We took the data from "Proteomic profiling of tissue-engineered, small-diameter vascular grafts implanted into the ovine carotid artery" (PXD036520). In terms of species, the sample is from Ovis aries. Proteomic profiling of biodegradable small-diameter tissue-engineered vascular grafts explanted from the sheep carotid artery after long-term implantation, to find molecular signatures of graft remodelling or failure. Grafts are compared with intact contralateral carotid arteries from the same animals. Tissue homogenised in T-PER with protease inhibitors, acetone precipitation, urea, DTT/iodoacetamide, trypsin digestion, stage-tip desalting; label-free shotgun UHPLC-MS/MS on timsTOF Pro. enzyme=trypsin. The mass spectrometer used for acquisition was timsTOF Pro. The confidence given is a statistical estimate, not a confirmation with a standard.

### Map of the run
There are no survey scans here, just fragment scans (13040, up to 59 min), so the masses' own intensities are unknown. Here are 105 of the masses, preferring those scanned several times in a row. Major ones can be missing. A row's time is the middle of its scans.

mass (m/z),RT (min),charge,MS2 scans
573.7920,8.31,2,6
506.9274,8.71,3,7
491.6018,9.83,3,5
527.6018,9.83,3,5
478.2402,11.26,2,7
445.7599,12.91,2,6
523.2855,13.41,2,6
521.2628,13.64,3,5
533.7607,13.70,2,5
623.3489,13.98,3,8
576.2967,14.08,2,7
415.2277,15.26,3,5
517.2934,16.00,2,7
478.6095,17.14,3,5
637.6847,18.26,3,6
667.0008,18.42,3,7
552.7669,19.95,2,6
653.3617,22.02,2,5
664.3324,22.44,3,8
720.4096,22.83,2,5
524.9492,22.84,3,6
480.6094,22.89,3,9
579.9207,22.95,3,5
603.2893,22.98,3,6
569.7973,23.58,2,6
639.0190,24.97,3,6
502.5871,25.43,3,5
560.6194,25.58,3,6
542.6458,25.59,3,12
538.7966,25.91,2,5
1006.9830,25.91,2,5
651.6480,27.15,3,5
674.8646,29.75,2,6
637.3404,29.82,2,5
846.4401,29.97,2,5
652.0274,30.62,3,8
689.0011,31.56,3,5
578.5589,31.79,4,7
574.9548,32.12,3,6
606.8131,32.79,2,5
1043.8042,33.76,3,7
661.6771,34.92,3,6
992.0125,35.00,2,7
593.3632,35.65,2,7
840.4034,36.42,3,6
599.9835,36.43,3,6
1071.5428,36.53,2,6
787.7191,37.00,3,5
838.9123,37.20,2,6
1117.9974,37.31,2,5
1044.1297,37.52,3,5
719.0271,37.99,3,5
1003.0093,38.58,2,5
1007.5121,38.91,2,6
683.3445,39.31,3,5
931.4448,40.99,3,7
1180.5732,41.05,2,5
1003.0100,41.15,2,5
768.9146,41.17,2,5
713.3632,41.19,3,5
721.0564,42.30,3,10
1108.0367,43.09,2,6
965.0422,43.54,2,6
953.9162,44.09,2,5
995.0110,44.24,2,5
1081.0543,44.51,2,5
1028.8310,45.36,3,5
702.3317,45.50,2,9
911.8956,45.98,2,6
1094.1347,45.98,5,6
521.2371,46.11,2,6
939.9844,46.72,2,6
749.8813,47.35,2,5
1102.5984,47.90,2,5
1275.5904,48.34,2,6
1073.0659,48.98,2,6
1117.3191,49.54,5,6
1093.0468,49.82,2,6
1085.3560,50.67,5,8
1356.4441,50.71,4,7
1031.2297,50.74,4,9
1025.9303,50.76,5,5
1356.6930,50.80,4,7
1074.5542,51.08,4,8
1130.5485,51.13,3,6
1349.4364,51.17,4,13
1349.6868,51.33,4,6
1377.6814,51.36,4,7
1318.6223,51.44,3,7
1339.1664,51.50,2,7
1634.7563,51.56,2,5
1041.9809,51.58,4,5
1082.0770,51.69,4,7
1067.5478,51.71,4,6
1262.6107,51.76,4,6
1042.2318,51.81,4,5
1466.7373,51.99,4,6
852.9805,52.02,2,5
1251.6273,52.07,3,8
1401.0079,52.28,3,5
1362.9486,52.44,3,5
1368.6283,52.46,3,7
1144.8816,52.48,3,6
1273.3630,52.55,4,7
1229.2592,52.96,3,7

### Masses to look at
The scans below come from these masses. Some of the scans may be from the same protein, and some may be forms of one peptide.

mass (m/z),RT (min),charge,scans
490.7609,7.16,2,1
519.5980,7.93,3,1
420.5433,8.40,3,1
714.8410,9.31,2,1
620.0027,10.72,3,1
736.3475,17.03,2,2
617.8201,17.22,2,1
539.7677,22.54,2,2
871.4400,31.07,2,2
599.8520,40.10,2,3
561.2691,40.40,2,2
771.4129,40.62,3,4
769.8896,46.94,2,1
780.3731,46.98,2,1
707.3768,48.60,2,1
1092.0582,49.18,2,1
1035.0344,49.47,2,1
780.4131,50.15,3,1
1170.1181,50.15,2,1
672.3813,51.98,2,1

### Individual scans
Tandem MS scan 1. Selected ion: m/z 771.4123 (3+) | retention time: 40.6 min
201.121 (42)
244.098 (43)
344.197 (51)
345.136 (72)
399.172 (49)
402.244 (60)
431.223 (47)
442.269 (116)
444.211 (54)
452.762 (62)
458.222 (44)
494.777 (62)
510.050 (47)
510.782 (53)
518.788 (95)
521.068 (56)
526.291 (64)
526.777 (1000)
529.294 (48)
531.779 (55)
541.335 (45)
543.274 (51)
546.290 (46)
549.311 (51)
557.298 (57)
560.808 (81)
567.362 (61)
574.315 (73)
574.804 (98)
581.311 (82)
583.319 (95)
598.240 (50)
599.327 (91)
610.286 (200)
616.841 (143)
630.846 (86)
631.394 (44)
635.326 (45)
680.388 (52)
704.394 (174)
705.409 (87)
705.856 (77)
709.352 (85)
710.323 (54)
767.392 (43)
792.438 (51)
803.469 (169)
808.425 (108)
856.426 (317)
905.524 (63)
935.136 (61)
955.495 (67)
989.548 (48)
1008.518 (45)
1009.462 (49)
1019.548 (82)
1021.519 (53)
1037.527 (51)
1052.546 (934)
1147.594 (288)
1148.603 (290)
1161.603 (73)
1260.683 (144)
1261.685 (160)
Peptide call: VKDVYVVTDQIPVFVTM(+15.99)SQK
Confidence: 99%
Competing matches: none
Peaks accounted for: 610.286: y5; 709.352: y6 +V; 856.426: y7 +F; 955.495: y8 +V; 1052.546: y9 +P; 526.777: y9^2; 583.319: y10^2 +I; 442.269: b4; 704.394: b6 +YV; 803.469: b7 +V; 402.244: b7^2; 452.762: b8^2 +T; 1019.548: b9 +D; 1147.594: b10 +Q; 1260.683: b11 +I; 630.846: b11^2; 344.197: y3-18; 546.290: y5-64; 494.777: y9-64^2; 1148.603: y10-17; 574.315: y10-18^2; 574.804: y10-17^2; 444.211: int. VTDQ; 1261.685: b11+i

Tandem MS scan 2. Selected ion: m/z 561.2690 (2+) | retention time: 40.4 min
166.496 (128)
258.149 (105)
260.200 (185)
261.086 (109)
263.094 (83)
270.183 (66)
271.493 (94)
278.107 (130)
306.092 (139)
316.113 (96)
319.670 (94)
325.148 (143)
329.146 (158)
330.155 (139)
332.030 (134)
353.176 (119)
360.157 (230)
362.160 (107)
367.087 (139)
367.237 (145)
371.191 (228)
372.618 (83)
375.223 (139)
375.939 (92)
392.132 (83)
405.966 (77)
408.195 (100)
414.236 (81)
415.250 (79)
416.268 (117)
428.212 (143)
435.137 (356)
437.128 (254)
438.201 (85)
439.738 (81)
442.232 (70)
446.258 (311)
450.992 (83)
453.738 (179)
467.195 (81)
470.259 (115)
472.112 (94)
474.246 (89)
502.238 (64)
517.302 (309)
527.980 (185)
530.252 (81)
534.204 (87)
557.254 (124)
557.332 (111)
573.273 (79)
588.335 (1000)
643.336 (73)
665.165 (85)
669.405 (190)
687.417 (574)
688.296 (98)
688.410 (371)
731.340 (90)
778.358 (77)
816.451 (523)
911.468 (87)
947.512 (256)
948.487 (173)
Peptide call: (+43.01)-MMEVAAADIK
Confidence: 85%
Competing matches: none
Peaks accounted for: 260.200: y2 +IK; 375.223: y3 +D; 446.258: y4 +A; 517.302: y5 +A; 588.335: y6 +A; 687.417: y7 +V; 816.451: y8 +E; 474.246: y9^2 +M; 306.092: b2 +(+43.01)-MM; 435.137: b3 +E; 534.204: b4 +V; 669.405: y7-18; 329.146: int. AAAD; 360.157: int. MEV; 371.191: int. EVAA

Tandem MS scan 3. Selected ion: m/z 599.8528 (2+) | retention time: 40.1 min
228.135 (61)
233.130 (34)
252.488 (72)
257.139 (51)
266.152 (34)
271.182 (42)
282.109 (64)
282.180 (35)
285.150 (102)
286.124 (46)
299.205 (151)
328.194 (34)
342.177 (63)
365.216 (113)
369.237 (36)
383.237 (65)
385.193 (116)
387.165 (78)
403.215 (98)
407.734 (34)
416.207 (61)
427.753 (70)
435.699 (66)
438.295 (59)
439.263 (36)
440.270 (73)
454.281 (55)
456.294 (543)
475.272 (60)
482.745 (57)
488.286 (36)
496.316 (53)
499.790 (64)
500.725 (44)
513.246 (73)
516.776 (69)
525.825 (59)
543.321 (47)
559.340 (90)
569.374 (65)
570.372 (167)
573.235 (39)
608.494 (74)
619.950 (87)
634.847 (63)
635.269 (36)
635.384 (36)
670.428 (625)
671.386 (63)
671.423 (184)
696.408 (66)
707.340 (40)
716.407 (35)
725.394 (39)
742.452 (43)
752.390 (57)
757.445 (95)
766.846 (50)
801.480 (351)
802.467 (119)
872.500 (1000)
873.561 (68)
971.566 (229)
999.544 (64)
Peptide call: GGIVAMTLPIAR
Confidence: 99%
Competing matches: none
Peaks accounted for: 456.294: y4; 569.374: y5 +L; 670.428: y6 +T; 801.480: y7 +M; 872.500: y8 +A; 971.566: y9 +V; 228.135: b3 +GGI; 439.263: y4-17; 427.753: y8-18^2; 725.394: b8-18; 282.180: int. PIA

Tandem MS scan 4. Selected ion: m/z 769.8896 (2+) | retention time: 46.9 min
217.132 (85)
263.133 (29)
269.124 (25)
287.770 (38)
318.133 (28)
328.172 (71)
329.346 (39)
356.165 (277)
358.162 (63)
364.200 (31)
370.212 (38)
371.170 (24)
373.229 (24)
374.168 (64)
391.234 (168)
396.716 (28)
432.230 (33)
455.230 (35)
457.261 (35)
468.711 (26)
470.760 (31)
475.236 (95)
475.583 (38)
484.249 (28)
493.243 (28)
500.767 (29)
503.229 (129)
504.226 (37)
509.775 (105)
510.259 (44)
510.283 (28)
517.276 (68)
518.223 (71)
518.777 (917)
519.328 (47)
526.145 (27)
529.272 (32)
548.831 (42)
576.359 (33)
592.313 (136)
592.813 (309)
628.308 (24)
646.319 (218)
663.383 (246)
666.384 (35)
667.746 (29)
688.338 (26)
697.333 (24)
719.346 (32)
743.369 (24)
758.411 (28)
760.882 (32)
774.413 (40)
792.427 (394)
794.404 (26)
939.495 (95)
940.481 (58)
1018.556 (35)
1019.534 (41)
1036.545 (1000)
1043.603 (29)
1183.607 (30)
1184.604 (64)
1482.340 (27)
Peptide call: (-17.03)-QMLFPFESGKPFK
Confidence: 99%
Competing matches: none
Peaks accounted for: 391.234: y3 +PFK; 519.328: y4 +K; 663.383: y6 +SG; 792.427: y7 +E; 396.716: y7^2; 939.495: y8 +F; 1036.545: y9 +P; 518.777: y9^2; 1183.607: y10 +F; 592.313: y10^2; 356.165: b3 +(-17.03)-QML; 503.229: b4 +F; 774.413: y7-18; 509.775: y9-18^2; 510.259: y9-17^2; 328.172: a3; 475.236: a4; 760.882: precursor-18^2; 370.212: int. SGKP; 374.168: int. PFE; 518.223: int. PFESG; 646.319: int. PFESGK

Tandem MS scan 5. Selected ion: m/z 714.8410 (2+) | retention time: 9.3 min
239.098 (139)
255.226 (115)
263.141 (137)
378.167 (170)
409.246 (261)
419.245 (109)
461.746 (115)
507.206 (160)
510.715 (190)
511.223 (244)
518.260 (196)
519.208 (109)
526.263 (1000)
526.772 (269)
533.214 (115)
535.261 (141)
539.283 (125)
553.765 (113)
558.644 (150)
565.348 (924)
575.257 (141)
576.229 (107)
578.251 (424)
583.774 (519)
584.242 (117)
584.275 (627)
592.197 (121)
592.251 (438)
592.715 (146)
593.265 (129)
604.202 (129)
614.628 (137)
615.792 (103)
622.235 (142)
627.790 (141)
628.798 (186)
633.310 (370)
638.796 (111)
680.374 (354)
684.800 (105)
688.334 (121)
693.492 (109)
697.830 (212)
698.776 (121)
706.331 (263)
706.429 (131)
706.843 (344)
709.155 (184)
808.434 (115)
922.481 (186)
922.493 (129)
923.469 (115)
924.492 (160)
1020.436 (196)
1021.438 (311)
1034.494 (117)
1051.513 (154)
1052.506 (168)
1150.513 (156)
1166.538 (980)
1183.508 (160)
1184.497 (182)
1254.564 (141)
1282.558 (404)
Peptide call: YVDENQDRYVK
Confidence: 99%
Competing matches: none
Peaks accounted for: 409.246: y3 +YVK; 565.348: y4 +R; 680.374: y5 +D; 808.434: y6 +Q; 922.481: y7 +N; 461.746: y7^2; 1051.513: y8 +E; 526.263: y8^2; 1166.538: y9 +D; 583.774: y9^2; 633.310: y10^2 +V; 263.141: b2 +YV; 378.167: b3 +D; 507.206: b4 +E; 1020.436: b8; 510.715: b8^2; 1183.508: b9 +Y; 592.251: b9^2; 1282.558: b10 +V; 1034.494: y8-17; 575.257: y9-17^2; 706.331: precursor-17^2; 584.275: y9^2+i

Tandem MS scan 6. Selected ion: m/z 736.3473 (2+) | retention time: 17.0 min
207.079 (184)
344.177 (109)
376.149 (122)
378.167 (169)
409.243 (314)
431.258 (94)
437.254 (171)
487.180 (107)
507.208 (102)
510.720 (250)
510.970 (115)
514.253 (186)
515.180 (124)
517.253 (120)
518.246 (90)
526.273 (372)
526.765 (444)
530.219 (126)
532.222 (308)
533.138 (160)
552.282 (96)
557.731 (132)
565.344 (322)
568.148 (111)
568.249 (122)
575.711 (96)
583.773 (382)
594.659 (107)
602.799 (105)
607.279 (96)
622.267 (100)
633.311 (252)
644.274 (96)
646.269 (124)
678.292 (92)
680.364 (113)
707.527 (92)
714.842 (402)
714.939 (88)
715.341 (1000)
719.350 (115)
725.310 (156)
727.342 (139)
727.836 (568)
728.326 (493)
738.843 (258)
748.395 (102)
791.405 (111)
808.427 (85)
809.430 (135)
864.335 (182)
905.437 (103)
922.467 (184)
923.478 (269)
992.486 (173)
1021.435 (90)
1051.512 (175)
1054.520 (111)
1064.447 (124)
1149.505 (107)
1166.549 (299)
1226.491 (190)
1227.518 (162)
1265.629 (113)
Against scan 5, the neutral mass is about 43.01 Da heavier. Shared peaks include that scan's y4, y5, y6, y7, y8, y9, y9^2 and y10^2. Shifted by that mass, divided by the ion's charge: scan 5's b8^2 to 532.222.
Peptide call: (+43.01)-YVDENQDRYVK
Confidence: 85%
Competing matches: none
Peaks accounted for: 409.243: y3 +YVK; 565.344: y4 +R; 680.364: y5 +D; 808.427: y6 +Q; 922.467: y7 +N; 1051.512: y8 +E; 1166.549: y9 +D; 583.773: y9^2; 1265.629: y10 +V; 633.311: y10^2; 207.079: b1 +(+43.01)-Y; 532.222: b8^2; 1226.491: b9 +Y; 791.405: y6-17; 905.437: y7-17; 517.253: y8-18^2; 1149.505: y9-17; 727.342: precursor-18^2; 727.836: precursor-17^2; 487.180: int. DENQ

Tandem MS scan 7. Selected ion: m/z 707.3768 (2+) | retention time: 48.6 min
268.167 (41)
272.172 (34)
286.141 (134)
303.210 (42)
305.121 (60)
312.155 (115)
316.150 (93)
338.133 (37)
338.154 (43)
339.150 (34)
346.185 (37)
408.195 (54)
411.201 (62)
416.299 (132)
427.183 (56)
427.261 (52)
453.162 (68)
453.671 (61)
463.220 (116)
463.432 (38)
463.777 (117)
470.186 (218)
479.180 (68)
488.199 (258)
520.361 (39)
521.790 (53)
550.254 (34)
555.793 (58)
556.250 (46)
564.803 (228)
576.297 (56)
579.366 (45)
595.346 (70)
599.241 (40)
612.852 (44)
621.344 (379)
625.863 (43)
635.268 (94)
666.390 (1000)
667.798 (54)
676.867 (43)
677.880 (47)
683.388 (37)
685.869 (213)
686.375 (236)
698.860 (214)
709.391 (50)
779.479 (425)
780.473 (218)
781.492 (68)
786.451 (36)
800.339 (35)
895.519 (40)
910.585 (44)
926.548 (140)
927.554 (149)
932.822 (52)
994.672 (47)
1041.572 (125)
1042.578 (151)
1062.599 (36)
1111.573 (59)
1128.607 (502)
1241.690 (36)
Peptide call: (+43.01)-ELSDFISYLKR
Confidence: 90%
Competing matches: none
Peaks accounted for: 416.299: y3 +LKR; 579.366: y4 +Y; 666.390: y5 +S; 779.479: y6 +I; 926.548: y7 +F; 463.777: y7^2; 1041.572: y8 +D; 1128.607: y9 +S; 564.803: y9^2; 1241.690: y10 +L; 621.344: y10^2; 286.141: b2 +(+43.01)-EL; 488.199: b4 +SD; 635.268: b5 +F; 1111.573: y9-17; 470.186: b4-18; 698.860: precursor-17^2; 316.150: int. LSD; 463.220: int. LSDF; 927.554: y7+i; 1042.578: y8+i

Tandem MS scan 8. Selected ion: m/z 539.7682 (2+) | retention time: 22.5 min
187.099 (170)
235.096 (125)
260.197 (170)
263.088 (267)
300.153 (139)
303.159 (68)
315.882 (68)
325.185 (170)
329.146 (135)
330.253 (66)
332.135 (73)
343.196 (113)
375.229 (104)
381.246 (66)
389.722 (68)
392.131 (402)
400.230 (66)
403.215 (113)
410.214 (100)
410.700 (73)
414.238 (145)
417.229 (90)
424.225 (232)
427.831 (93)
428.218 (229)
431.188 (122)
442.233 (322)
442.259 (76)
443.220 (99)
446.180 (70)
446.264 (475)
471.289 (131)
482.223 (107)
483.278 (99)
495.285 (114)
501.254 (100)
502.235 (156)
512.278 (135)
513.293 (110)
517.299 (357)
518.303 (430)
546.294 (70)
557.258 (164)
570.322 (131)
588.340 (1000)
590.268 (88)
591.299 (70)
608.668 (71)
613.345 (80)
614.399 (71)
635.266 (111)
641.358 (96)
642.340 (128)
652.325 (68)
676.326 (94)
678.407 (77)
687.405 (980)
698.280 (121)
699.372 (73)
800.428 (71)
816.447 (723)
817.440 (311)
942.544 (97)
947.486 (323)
Compared with scan 2, the neutral mass is about 43.00 Da lighter. Shared peaks include scan 2's y2, y4, y5, y6, y7 and y8. Shifted by that mass: that scan's b2 to 263.088, b3 to 392.131.
Peptide call: MMEVAAADIK
Confidence: 99%
Competing matches: none
Peaks accounted for: 260.197: y2 +IK; 446.264: y4 +AD; 517.299: y5 +A; 588.340: y6 +A; 687.405: y7 +V; 816.447: y8 +E; 947.486: y9 +M; 263.088: b2 +MM; 392.131: b3 +E; 570.322: y6-18; 235.096: a2; 300.153: int. EVA; 329.146: int. AAAD

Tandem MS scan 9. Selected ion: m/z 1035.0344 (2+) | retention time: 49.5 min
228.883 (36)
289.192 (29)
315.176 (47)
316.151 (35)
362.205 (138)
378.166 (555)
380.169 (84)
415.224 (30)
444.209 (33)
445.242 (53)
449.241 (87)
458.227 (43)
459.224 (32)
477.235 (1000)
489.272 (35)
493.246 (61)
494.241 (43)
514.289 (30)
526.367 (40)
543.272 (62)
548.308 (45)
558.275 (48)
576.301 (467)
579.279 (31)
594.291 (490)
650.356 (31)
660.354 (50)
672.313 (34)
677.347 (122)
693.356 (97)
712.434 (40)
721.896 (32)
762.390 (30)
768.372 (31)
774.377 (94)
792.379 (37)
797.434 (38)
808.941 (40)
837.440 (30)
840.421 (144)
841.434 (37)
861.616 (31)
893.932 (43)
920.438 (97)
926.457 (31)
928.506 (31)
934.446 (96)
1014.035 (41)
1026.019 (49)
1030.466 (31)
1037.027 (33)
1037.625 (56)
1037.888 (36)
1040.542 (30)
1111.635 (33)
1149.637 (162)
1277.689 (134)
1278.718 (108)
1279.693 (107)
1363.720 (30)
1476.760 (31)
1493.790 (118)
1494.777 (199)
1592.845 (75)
Peptide call: DVYVVTDQIPVFVTMSQK
Confidence: 99%
Competing matches: none
Peaks accounted for: 362.205: y3 +SQK; 493.246: y4 +M; 594.291: y5 +T; 693.356: y6 +V; 840.421: y7 +F; 1149.637: y10 +IPV; 1277.689: y11 +Q; 1493.790: y13 +TD; 1592.845: y14 +V; 378.166: b3 +DVY; 477.235: b4 +V; 576.301: b5 +V; 677.347: b6 +T; 792.379: b7 +D; 920.438: b8 +Q; 1476.760: y13-17; 837.440: y15-18^2; 459.224: b4-18; 774.377: b7-18; 449.241: a4; 548.308: a5; 1026.019: precursor-18^2; 316.151: int. VTD; 444.209: int. VTDQ; 458.227: int. TDQI

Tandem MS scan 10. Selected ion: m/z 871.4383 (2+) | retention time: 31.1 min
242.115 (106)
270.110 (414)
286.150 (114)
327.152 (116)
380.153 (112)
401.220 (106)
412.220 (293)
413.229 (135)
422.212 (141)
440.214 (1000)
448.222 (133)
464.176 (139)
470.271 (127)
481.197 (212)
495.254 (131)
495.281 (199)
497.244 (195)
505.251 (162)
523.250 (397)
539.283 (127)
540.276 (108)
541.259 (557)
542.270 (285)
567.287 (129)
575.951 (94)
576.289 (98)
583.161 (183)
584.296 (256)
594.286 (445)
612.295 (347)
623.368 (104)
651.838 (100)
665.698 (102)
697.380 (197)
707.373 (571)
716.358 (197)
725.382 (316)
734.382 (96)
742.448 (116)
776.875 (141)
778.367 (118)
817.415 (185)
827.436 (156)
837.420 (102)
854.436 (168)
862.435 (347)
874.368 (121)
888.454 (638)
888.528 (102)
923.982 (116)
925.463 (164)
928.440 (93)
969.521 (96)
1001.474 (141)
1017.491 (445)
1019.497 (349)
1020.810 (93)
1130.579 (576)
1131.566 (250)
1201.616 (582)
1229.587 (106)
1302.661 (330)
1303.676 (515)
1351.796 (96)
Peptide call: GPDGLTALEATDNQAIR
Confidence: 99%
Competing matches: none
Peaks accounted for: 716.358: y6; 817.415: y7 +T; 888.454: y8 +A; 1017.491: y9 +E; 1130.579: y10 +L; 1201.616: y11 +A; 1302.661: y12 +T; 651.838: y12^2; 270.110: b3 +GPD; 440.214: b5 +GL; 541.259: b6 +T; 612.295: b7 +A; 725.382: b8 +L; 854.436: b9 +E; 925.463: b10 +A; 470.271: y4-17; 523.250: b6-18; 594.286: b7-18; 707.373: b8-18; 242.115: a3; 412.220: a5; 862.435: precursor-18^2

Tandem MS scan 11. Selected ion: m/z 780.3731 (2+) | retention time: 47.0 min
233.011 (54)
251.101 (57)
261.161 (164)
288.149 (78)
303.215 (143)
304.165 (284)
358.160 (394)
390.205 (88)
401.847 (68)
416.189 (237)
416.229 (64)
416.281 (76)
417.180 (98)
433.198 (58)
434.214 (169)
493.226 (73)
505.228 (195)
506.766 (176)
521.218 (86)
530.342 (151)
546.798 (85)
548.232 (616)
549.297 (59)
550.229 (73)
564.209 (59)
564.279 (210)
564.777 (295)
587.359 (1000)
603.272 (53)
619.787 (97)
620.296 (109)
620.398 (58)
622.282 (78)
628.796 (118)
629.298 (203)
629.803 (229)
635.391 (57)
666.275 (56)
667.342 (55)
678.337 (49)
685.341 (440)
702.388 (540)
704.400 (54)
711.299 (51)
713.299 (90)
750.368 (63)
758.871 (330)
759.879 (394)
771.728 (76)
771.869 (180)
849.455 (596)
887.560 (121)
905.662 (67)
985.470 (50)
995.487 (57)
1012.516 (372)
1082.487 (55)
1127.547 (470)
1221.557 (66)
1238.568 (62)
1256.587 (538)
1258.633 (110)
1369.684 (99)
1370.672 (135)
Peptide call: (+43.01)-FLEDYFDGNLKR
Confidence: 85%
Competing matches: none
Peaks accounted for: 303.215: y2 +KR; 530.342: y4 +NL; 587.359: y5 +G; 702.388: y6 +D; 849.455: y7 +F; 1012.516: y8 +Y; 506.766: y8^2; 1127.547: y9 +D; 564.279: y9^2; 1256.587: y10 +E; 628.796: y10^2; 1369.684: y11 +L; 685.341: y11^2; 304.165: b2 +(+43.01)-FL; 548.232: b4 +ED; 711.299: b5 +Y; 416.229: y7-18^2; 995.487: y8-17; 1238.568: y10-18; 619.787: y10-18^2; 620.296: y10-17^2; 771.869: precursor-17^2; 358.160: int. LED; 564.777: y9^2+i

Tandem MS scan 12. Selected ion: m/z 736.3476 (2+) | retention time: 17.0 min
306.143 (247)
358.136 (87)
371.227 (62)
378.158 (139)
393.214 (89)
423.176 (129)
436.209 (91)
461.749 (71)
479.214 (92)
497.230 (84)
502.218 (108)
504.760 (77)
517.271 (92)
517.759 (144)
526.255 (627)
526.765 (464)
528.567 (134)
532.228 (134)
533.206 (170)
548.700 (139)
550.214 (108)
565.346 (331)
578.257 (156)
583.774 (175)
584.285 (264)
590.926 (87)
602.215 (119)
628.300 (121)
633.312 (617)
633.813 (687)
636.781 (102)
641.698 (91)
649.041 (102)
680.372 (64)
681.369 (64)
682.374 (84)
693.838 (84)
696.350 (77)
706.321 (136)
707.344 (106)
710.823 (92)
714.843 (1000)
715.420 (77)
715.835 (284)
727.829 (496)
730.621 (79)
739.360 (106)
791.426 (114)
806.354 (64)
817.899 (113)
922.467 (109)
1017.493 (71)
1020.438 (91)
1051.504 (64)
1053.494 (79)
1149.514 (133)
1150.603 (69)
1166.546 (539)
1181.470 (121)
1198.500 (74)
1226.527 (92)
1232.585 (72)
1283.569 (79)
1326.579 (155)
Same precursor as scan 6 and at about the same time. Recurring here: scan 6's b8^2, y4, y5, y7, y8, y9, y9^2 and y10^2.
Peptide call: (+43.01)-YVDENQDRYVK
Confidence: 75%
Competing matches: none
Peaks accounted for: 565.346: y4; 680.372: y5 +D; 922.467: y7 +NQ; 461.749: y7^2; 1051.504: y8 +E; 526.255: y8^2; 1166.546: y9 +D; 583.774: y9^2; 633.312: y10^2 +V; 306.143: b2 +(+43.01)-YV; 550.214: b4 +DE; 532.228: b8^2; 1226.527: b9 +Y; 1149.514: y9-17; 727.829: precursor-17^2; 358.136: int. NQD; 633.813: y10^2+i

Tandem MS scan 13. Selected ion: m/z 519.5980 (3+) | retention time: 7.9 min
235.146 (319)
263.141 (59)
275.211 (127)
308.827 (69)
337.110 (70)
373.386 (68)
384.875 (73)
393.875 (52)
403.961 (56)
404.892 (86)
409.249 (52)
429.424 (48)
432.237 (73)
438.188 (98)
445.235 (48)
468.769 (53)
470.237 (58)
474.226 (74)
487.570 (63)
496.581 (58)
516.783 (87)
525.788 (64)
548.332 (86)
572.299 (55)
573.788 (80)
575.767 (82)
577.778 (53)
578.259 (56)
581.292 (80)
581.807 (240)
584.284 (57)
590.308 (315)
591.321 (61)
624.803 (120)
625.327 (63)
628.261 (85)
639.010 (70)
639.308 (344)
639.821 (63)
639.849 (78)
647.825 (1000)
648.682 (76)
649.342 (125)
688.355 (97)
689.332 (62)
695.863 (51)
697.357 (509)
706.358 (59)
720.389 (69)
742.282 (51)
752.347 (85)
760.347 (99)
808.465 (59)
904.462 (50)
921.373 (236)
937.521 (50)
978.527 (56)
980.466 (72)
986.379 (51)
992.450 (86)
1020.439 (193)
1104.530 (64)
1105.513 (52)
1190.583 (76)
Compared with scan 5, this peptide measures about 128.10 Da heavier. Shared peaks include scan 5's b2 and b8. Moved by the same mass, divided by the ion's charge: scan 5's y5 to 808.465 (y6 here), y7^2 to 525.788 (y8^2 here), y8^2 to 590.308 (y9^2 here), y9^2 to 647.825 (y10^2 here), y10^2 to 697.357 (y11^2 here).
Peptide call: YVDENQDRYVKK
Confidence: 99%
Competing matches: none
Peaks accounted for: 275.211: y2 +KK; 808.465: y6; 468.769: y7^2 +Q; 525.788: y8^2 +N; 590.308: y9^2 +E; 393.875: y9^3; 647.825: y10^2 +D; 697.357: y11^2 +V; 263.141: b2 +YV; 1020.439: b8; 516.783: y8-18^2; 581.807: y9-17^2; 639.308: y10-17^2; 688.355: y11-18^2; 235.146: a2; 992.450: a8

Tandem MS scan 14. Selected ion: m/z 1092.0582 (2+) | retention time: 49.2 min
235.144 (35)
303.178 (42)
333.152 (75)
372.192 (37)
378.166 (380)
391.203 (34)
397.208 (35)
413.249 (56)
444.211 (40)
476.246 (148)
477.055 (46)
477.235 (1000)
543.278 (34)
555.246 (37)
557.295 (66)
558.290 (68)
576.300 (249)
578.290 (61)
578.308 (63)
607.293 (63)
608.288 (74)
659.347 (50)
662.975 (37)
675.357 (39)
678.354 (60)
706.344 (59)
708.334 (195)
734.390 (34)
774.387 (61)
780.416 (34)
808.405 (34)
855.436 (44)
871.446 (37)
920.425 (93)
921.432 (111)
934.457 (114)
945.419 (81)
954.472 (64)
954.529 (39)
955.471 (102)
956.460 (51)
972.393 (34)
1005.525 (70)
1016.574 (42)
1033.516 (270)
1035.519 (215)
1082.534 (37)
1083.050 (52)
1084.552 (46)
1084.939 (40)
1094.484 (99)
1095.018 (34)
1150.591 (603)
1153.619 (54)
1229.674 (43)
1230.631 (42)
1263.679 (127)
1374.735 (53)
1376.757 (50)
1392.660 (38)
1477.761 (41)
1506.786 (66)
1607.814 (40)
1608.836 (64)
Compared with scan 9, this peptide measures about 114.05 Da heavier. Recurring here: scan 9's b3, b4, b5 and b8. Moved by the same mass: scan 9's y3 to 476.246 (y4 here), y4 to 607.293 (y5 here), y5 to 708.334 (y6 here), y7 to 954.472 (y8 here), y10 to 1263.679 (y11 here).
Peptide call: DVYVVTDQIPVFVTMSQKN
Confidence: 99%
Competing matches: none
Peaks accounted for: 476.246: y4; 607.293: y5 +M; 708.334: y6 +T; 954.472: y8 +FV; 1150.591: y10 +PV; 1263.679: y11 +I; 1607.814: y14 +TDQ; 378.166: b3 +DVY; 477.235: b4 +V; 576.300: b5 +V; 920.425: b8 +TDQ; 1033.516: b9 +I; 372.192: y3-17; 1035.519: y9-18; 558.290: b5-18; 659.347: b6-18; 1005.525: a9; 1083.050: precursor-18^2; 444.211: int. VTDQ; 675.357: int. PVFVTM

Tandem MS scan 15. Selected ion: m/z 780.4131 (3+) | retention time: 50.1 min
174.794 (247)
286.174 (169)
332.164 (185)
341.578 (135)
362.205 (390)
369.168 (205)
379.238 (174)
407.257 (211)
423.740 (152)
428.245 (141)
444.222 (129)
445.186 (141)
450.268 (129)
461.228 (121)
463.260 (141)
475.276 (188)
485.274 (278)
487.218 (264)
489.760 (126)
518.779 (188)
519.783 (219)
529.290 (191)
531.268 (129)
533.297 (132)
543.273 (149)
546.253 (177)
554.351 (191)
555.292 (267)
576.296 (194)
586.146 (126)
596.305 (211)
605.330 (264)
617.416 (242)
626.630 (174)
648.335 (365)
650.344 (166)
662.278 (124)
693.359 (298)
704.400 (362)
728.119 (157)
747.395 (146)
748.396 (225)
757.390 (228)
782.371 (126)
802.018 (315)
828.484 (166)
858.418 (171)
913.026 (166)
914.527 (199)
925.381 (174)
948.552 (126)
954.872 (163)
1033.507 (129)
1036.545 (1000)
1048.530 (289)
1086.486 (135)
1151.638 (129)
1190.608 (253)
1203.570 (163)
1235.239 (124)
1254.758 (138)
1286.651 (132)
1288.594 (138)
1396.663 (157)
Peptide call: (+43.01)-VKDVYVVTDQIPVFVTMSQK
Confidence: 35%
Competing matches: none
Peaks accounted for: 362.205: y3 +SQK; 693.359: y6 +VTM; 1036.545: y9 +PVF; 518.779: y9^2; 485.274: b4; 648.335: b5 +Y; 747.395: b6 +V; 423.740: b7^2 +V; 1190.608: b10 +TDQ; 1286.651: b11-17; 332.164: int. VTM

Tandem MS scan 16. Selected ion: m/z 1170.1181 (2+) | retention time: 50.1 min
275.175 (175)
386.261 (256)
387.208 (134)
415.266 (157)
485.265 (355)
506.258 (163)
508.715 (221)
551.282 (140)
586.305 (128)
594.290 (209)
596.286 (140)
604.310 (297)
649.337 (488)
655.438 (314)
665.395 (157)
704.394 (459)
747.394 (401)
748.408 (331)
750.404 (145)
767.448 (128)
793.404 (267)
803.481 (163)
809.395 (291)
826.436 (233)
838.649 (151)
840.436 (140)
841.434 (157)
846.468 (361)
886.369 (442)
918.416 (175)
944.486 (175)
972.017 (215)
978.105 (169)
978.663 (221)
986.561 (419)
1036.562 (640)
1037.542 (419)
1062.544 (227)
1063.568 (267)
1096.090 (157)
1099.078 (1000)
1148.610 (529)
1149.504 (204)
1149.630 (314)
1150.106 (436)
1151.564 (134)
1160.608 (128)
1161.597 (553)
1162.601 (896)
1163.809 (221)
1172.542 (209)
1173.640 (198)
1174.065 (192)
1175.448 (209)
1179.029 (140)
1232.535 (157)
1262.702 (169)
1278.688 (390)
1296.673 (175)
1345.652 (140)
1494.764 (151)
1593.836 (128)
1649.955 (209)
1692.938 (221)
Relative to scan 9, this peptide measures about 270.17 Da heavier. Shared peaks include scan 9's y5, y7 and y10. Shifted by that mass: that scan's b4 to 747.394 (b6 here), b5 to 846.468 (b7 here), b7 to 1062.544 (b9 here).
Peptide call: (+43.01)-VKDVYVVTDQIPVFVTMSQK
Confidence: 85%
Competing matches: none
Peaks accounted for: 275.175: y2 +QK; 594.290: y5 +TMS; 840.436: y7 +FV; 1036.562: y9 +PV; 1149.630: y10 +I; 1099.078: y19^2; 485.265: b4; 747.394: b6 +YV; 846.468: b7 +V; 1062.544: b9 +TD; 750.404: b13^2; 1161.597: precursor-17^2; 506.258: int. KDVY

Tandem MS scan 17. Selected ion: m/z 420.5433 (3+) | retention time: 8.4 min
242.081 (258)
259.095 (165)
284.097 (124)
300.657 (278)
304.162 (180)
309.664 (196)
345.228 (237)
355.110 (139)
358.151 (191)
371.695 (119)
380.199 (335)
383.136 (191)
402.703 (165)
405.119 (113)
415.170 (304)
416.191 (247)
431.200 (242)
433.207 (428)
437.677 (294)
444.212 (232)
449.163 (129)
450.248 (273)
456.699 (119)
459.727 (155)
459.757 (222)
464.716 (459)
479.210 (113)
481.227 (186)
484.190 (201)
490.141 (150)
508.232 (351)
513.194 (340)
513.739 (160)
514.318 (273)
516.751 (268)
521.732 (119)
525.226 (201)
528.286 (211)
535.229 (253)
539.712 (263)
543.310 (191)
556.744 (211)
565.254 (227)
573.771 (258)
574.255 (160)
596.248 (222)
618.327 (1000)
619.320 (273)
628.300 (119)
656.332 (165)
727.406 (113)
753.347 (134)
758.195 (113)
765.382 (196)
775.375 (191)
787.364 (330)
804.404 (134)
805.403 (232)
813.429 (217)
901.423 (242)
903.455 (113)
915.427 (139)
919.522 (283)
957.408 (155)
Peptide call: LNNNWGKEER
Confidence: 99%
Competing matches: none
Peaks accounted for: 304.162: y2 +ER; 433.207: y3 +E; 618.327: y5 +GK; 309.664: y5^2; 804.404: y6 +W; 402.703: y6^2; 459.727: y7^2 +N; 516.751: y8^2 +N; 573.771: y9^2 +N; 300.657: y5-18^2; 787.364: y6-17; 901.423: y7-17; 508.232: y8-17^2; 565.254: y9-17^2; 358.151: int. NWG; 444.212: int. GKEE

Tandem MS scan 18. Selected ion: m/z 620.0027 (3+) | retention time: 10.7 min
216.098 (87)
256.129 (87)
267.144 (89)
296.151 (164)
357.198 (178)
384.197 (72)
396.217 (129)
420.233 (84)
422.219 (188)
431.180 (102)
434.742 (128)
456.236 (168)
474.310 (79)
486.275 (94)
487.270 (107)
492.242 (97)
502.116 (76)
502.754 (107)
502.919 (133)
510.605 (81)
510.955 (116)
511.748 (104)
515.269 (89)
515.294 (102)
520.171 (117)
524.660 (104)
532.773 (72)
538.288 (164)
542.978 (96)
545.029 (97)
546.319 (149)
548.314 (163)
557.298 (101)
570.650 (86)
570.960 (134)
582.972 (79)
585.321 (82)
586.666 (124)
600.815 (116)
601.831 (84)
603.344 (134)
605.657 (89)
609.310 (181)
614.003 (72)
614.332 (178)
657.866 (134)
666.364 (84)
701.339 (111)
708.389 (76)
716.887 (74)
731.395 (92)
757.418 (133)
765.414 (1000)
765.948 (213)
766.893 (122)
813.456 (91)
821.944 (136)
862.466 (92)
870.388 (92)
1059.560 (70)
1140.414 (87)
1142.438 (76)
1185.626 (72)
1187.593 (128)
Peptide call: NTLPTKETIEQEKQAK
Confidence: 99%
Competing matches: none
Peaks accounted for: 603.344: y5; 487.270: y8^2 +IEQ; 666.364: y11^2 +KET; 716.887: y12^2 +T; 765.414: y13^2 +P; 216.098: b2 +NT; 357.198: y6-18^2; 422.219: y7-17^2; 384.197: b7-17^2; 614.003: precursor-18^3; 614.332: precursor-17^3; 557.298: int. PTKET

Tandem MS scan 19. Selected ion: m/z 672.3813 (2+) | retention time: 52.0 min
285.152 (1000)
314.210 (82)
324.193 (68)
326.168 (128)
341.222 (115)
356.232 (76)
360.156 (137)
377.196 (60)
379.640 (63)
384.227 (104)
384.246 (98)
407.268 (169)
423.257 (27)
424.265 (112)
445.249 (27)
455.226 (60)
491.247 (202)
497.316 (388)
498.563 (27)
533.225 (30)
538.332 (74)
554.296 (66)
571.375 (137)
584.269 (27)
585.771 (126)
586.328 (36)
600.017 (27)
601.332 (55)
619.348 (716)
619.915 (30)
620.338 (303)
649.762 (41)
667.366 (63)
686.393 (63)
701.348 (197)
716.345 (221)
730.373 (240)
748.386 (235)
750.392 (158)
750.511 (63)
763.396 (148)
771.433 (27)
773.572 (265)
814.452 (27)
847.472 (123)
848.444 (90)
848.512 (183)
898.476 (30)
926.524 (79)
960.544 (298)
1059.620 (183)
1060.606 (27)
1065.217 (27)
Peptide call: (+43.01)-IQVLVEPDLFK
Confidence: 90%
Competing matches: none
Peaks accounted for: 407.268: y3 +LFK; 619.348: y5 +PD; 748.386: y6 +E; 847.472: y7 +V; 960.544: y8 +L; 1059.620: y9 +V; 285.152: b2 +(+43.01)-IQ; 384.227: b3 +V; 497.316: b4 +L; 601.332: y5-18; 730.373: y6-18; 356.232: a3; 341.222: int. QVL

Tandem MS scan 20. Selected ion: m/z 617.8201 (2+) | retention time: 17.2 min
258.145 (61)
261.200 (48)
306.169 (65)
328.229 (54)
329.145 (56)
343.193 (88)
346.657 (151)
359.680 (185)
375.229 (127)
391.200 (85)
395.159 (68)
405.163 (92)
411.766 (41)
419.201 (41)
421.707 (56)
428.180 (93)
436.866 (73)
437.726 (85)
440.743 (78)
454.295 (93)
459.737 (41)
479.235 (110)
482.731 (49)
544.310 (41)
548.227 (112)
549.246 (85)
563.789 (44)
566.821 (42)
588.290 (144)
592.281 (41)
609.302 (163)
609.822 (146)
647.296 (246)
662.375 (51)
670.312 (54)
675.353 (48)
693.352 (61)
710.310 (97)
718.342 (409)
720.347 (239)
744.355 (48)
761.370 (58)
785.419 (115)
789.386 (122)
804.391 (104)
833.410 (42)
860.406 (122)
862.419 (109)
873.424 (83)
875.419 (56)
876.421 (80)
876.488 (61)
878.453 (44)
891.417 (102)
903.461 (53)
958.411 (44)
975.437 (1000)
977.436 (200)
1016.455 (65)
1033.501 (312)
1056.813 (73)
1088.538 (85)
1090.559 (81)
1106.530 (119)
Compared with scan 2, this peptide measures about 113.10 Da heavier. Recurring here: that scan's y3. Moved by the same mass: scan 2's b3 to 548.227 (b4 here), b4 to 647.296 (b5 here).
Peptide call: RMMEVAAADIK
Confidence: 99%
Competing matches: none
Peaks accounted for: 375.229: y3 +DIK; 548.227: b4; 647.296: b5 +V; 718.342: b6 +A; 789.386: b7 +A; 860.406: b8 +A; 975.437: b9 +D; 1088.538: b10 +I; 421.707: b8-18^2; 958.411: b9-17; 391.200: a3; 609.302: precursor-17^2; 329.145: int. AAAD

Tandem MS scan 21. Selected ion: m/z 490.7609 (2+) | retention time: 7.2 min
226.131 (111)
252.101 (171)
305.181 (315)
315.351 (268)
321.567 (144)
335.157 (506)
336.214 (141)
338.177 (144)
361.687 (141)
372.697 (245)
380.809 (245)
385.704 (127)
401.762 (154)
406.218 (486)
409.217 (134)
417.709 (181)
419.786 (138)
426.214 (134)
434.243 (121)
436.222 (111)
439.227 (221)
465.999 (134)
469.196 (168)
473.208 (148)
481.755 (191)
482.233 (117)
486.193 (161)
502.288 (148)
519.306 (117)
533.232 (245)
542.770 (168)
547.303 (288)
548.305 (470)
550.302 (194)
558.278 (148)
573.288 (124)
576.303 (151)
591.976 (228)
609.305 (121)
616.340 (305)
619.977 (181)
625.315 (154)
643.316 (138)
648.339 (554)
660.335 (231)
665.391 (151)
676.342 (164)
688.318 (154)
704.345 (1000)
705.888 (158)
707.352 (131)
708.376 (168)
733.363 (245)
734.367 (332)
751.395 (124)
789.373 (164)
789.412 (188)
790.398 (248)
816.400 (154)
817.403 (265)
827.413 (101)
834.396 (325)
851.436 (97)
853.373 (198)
Peptide call: RNYIEGTK
Confidence: 95%
Competing matches: none
Peaks accounted for: 305.181: y3 +GTK; 547.303: b4; 676.342: b5 +E; 733.363: b6 +G; 417.709: b7^2 +T; 816.400: b7-18; 406.218: a3; 519.306: a4; 481.755: precursor-18^2

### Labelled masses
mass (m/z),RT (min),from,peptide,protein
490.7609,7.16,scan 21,RNYIEGTK,Cytosolic non-specific dipeptidase (A0A835ZNK0)
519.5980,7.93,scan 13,YVDENQDRYVKK,Cytosolic non-specific dipeptidase (A0A835ZNK0)
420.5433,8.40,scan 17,LNNNWGKEER,LGALS3
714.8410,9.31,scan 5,YVDENQDRYVK,Cytosolic non-specific dipeptidase (A0A835ZNK0)
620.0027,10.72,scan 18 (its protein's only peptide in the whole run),NTLPTKETIEQEKQAK,TMSB10 (rests on one peptide)
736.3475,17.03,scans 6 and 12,(+43.01)-YVDENQDRYVK,Cytosolic non-specific dipeptidase (A0A835ZNK0)
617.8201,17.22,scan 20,RMMEVAAADIK,Cytosolic non-specific dipeptidase (A0A835ZNK0)
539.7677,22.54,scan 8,MMEVAAADIK,Cytosolic non-specific dipeptidase (A0A835ZNK0)
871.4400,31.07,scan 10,GPDGLTALEATDNQAIR,MTPN
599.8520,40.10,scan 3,GGIVAMTLPIAR,3-hydroxyacyl-CoA dehydrogenase type-2 (A0A836CP05)
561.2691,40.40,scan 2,(+43.01)-MMEVAAADIK,Cytosolic non-specific dipeptidase (A0A835ZNK0)
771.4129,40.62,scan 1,VKDVYVVTDQIPVFVTM(+15.99)SQK,Mitochondrial assembly of ribosomal large subunit protein 1 (A0A836D3J3)
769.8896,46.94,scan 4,(-17.03)-QMLFPFESGKPFK,LGALS3
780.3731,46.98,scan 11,(+43.01)-FLEDYFDGNLKR,PDIA3
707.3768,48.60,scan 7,(+43.01)-ELSDFISYLKR,PDIA3
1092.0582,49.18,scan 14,DVYVVTDQIPVFVTMSQKN,Mitochondrial assembly of ribosomal large subunit protein 1 (A0A836D3J3)
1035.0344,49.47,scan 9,DVYVVTDQIPVFVTMSQK,Mitochondrial assembly of ribosomal large subunit protein 1 (A0A836D3J3)
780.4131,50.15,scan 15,(+43.01)-VKDVYVVTDQIPVFVTMSQK (only a guess),"Mitochondrial assembly of ribosomal large subunit protein 1 (A0A836D3J3), if the peptide is right"
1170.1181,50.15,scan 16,(+43.01)-VKDVYVVTDQIPVFVTMSQK,Mitochondrial assembly of ribosomal large subunit protein 1 (A0A836D3J3)
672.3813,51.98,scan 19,(+43.01)-IQVLVEPDLFK,LGALS3

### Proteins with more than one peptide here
- Scans 1, 9, 14 and 16: 3 peptides of Mitochondrial assembly of ribosomal large subunit protein 1 (JEQ12_015409, A0A836D3J3). These scans cover residues 223-243 of its 767 residues. Scan 15 may belong here too.
- Scans 2, 5, 6, 8, 13, 20 and 21: 5 peptides of Cytosolic non-specific dipeptidase (JEQ12_011836, A0A835ZNK0). These scans cover residues 10-21, 43-53 and 454-461 of its 475 residues. Scan 12 may belong here too.
- Scans 4, 17 and 19: 3 peptides of Galectin 3 (LGALS3, A0AC11BWA1). These scans cover residues 185-218 of its 258 residues.
- Scans 7 and 11: 2 peptides of Protein disulfide isomerase family A member 3 (PDIA3, A0AC11CY82). These scans cover residues 352-363 and 479-489 of its 512 residues.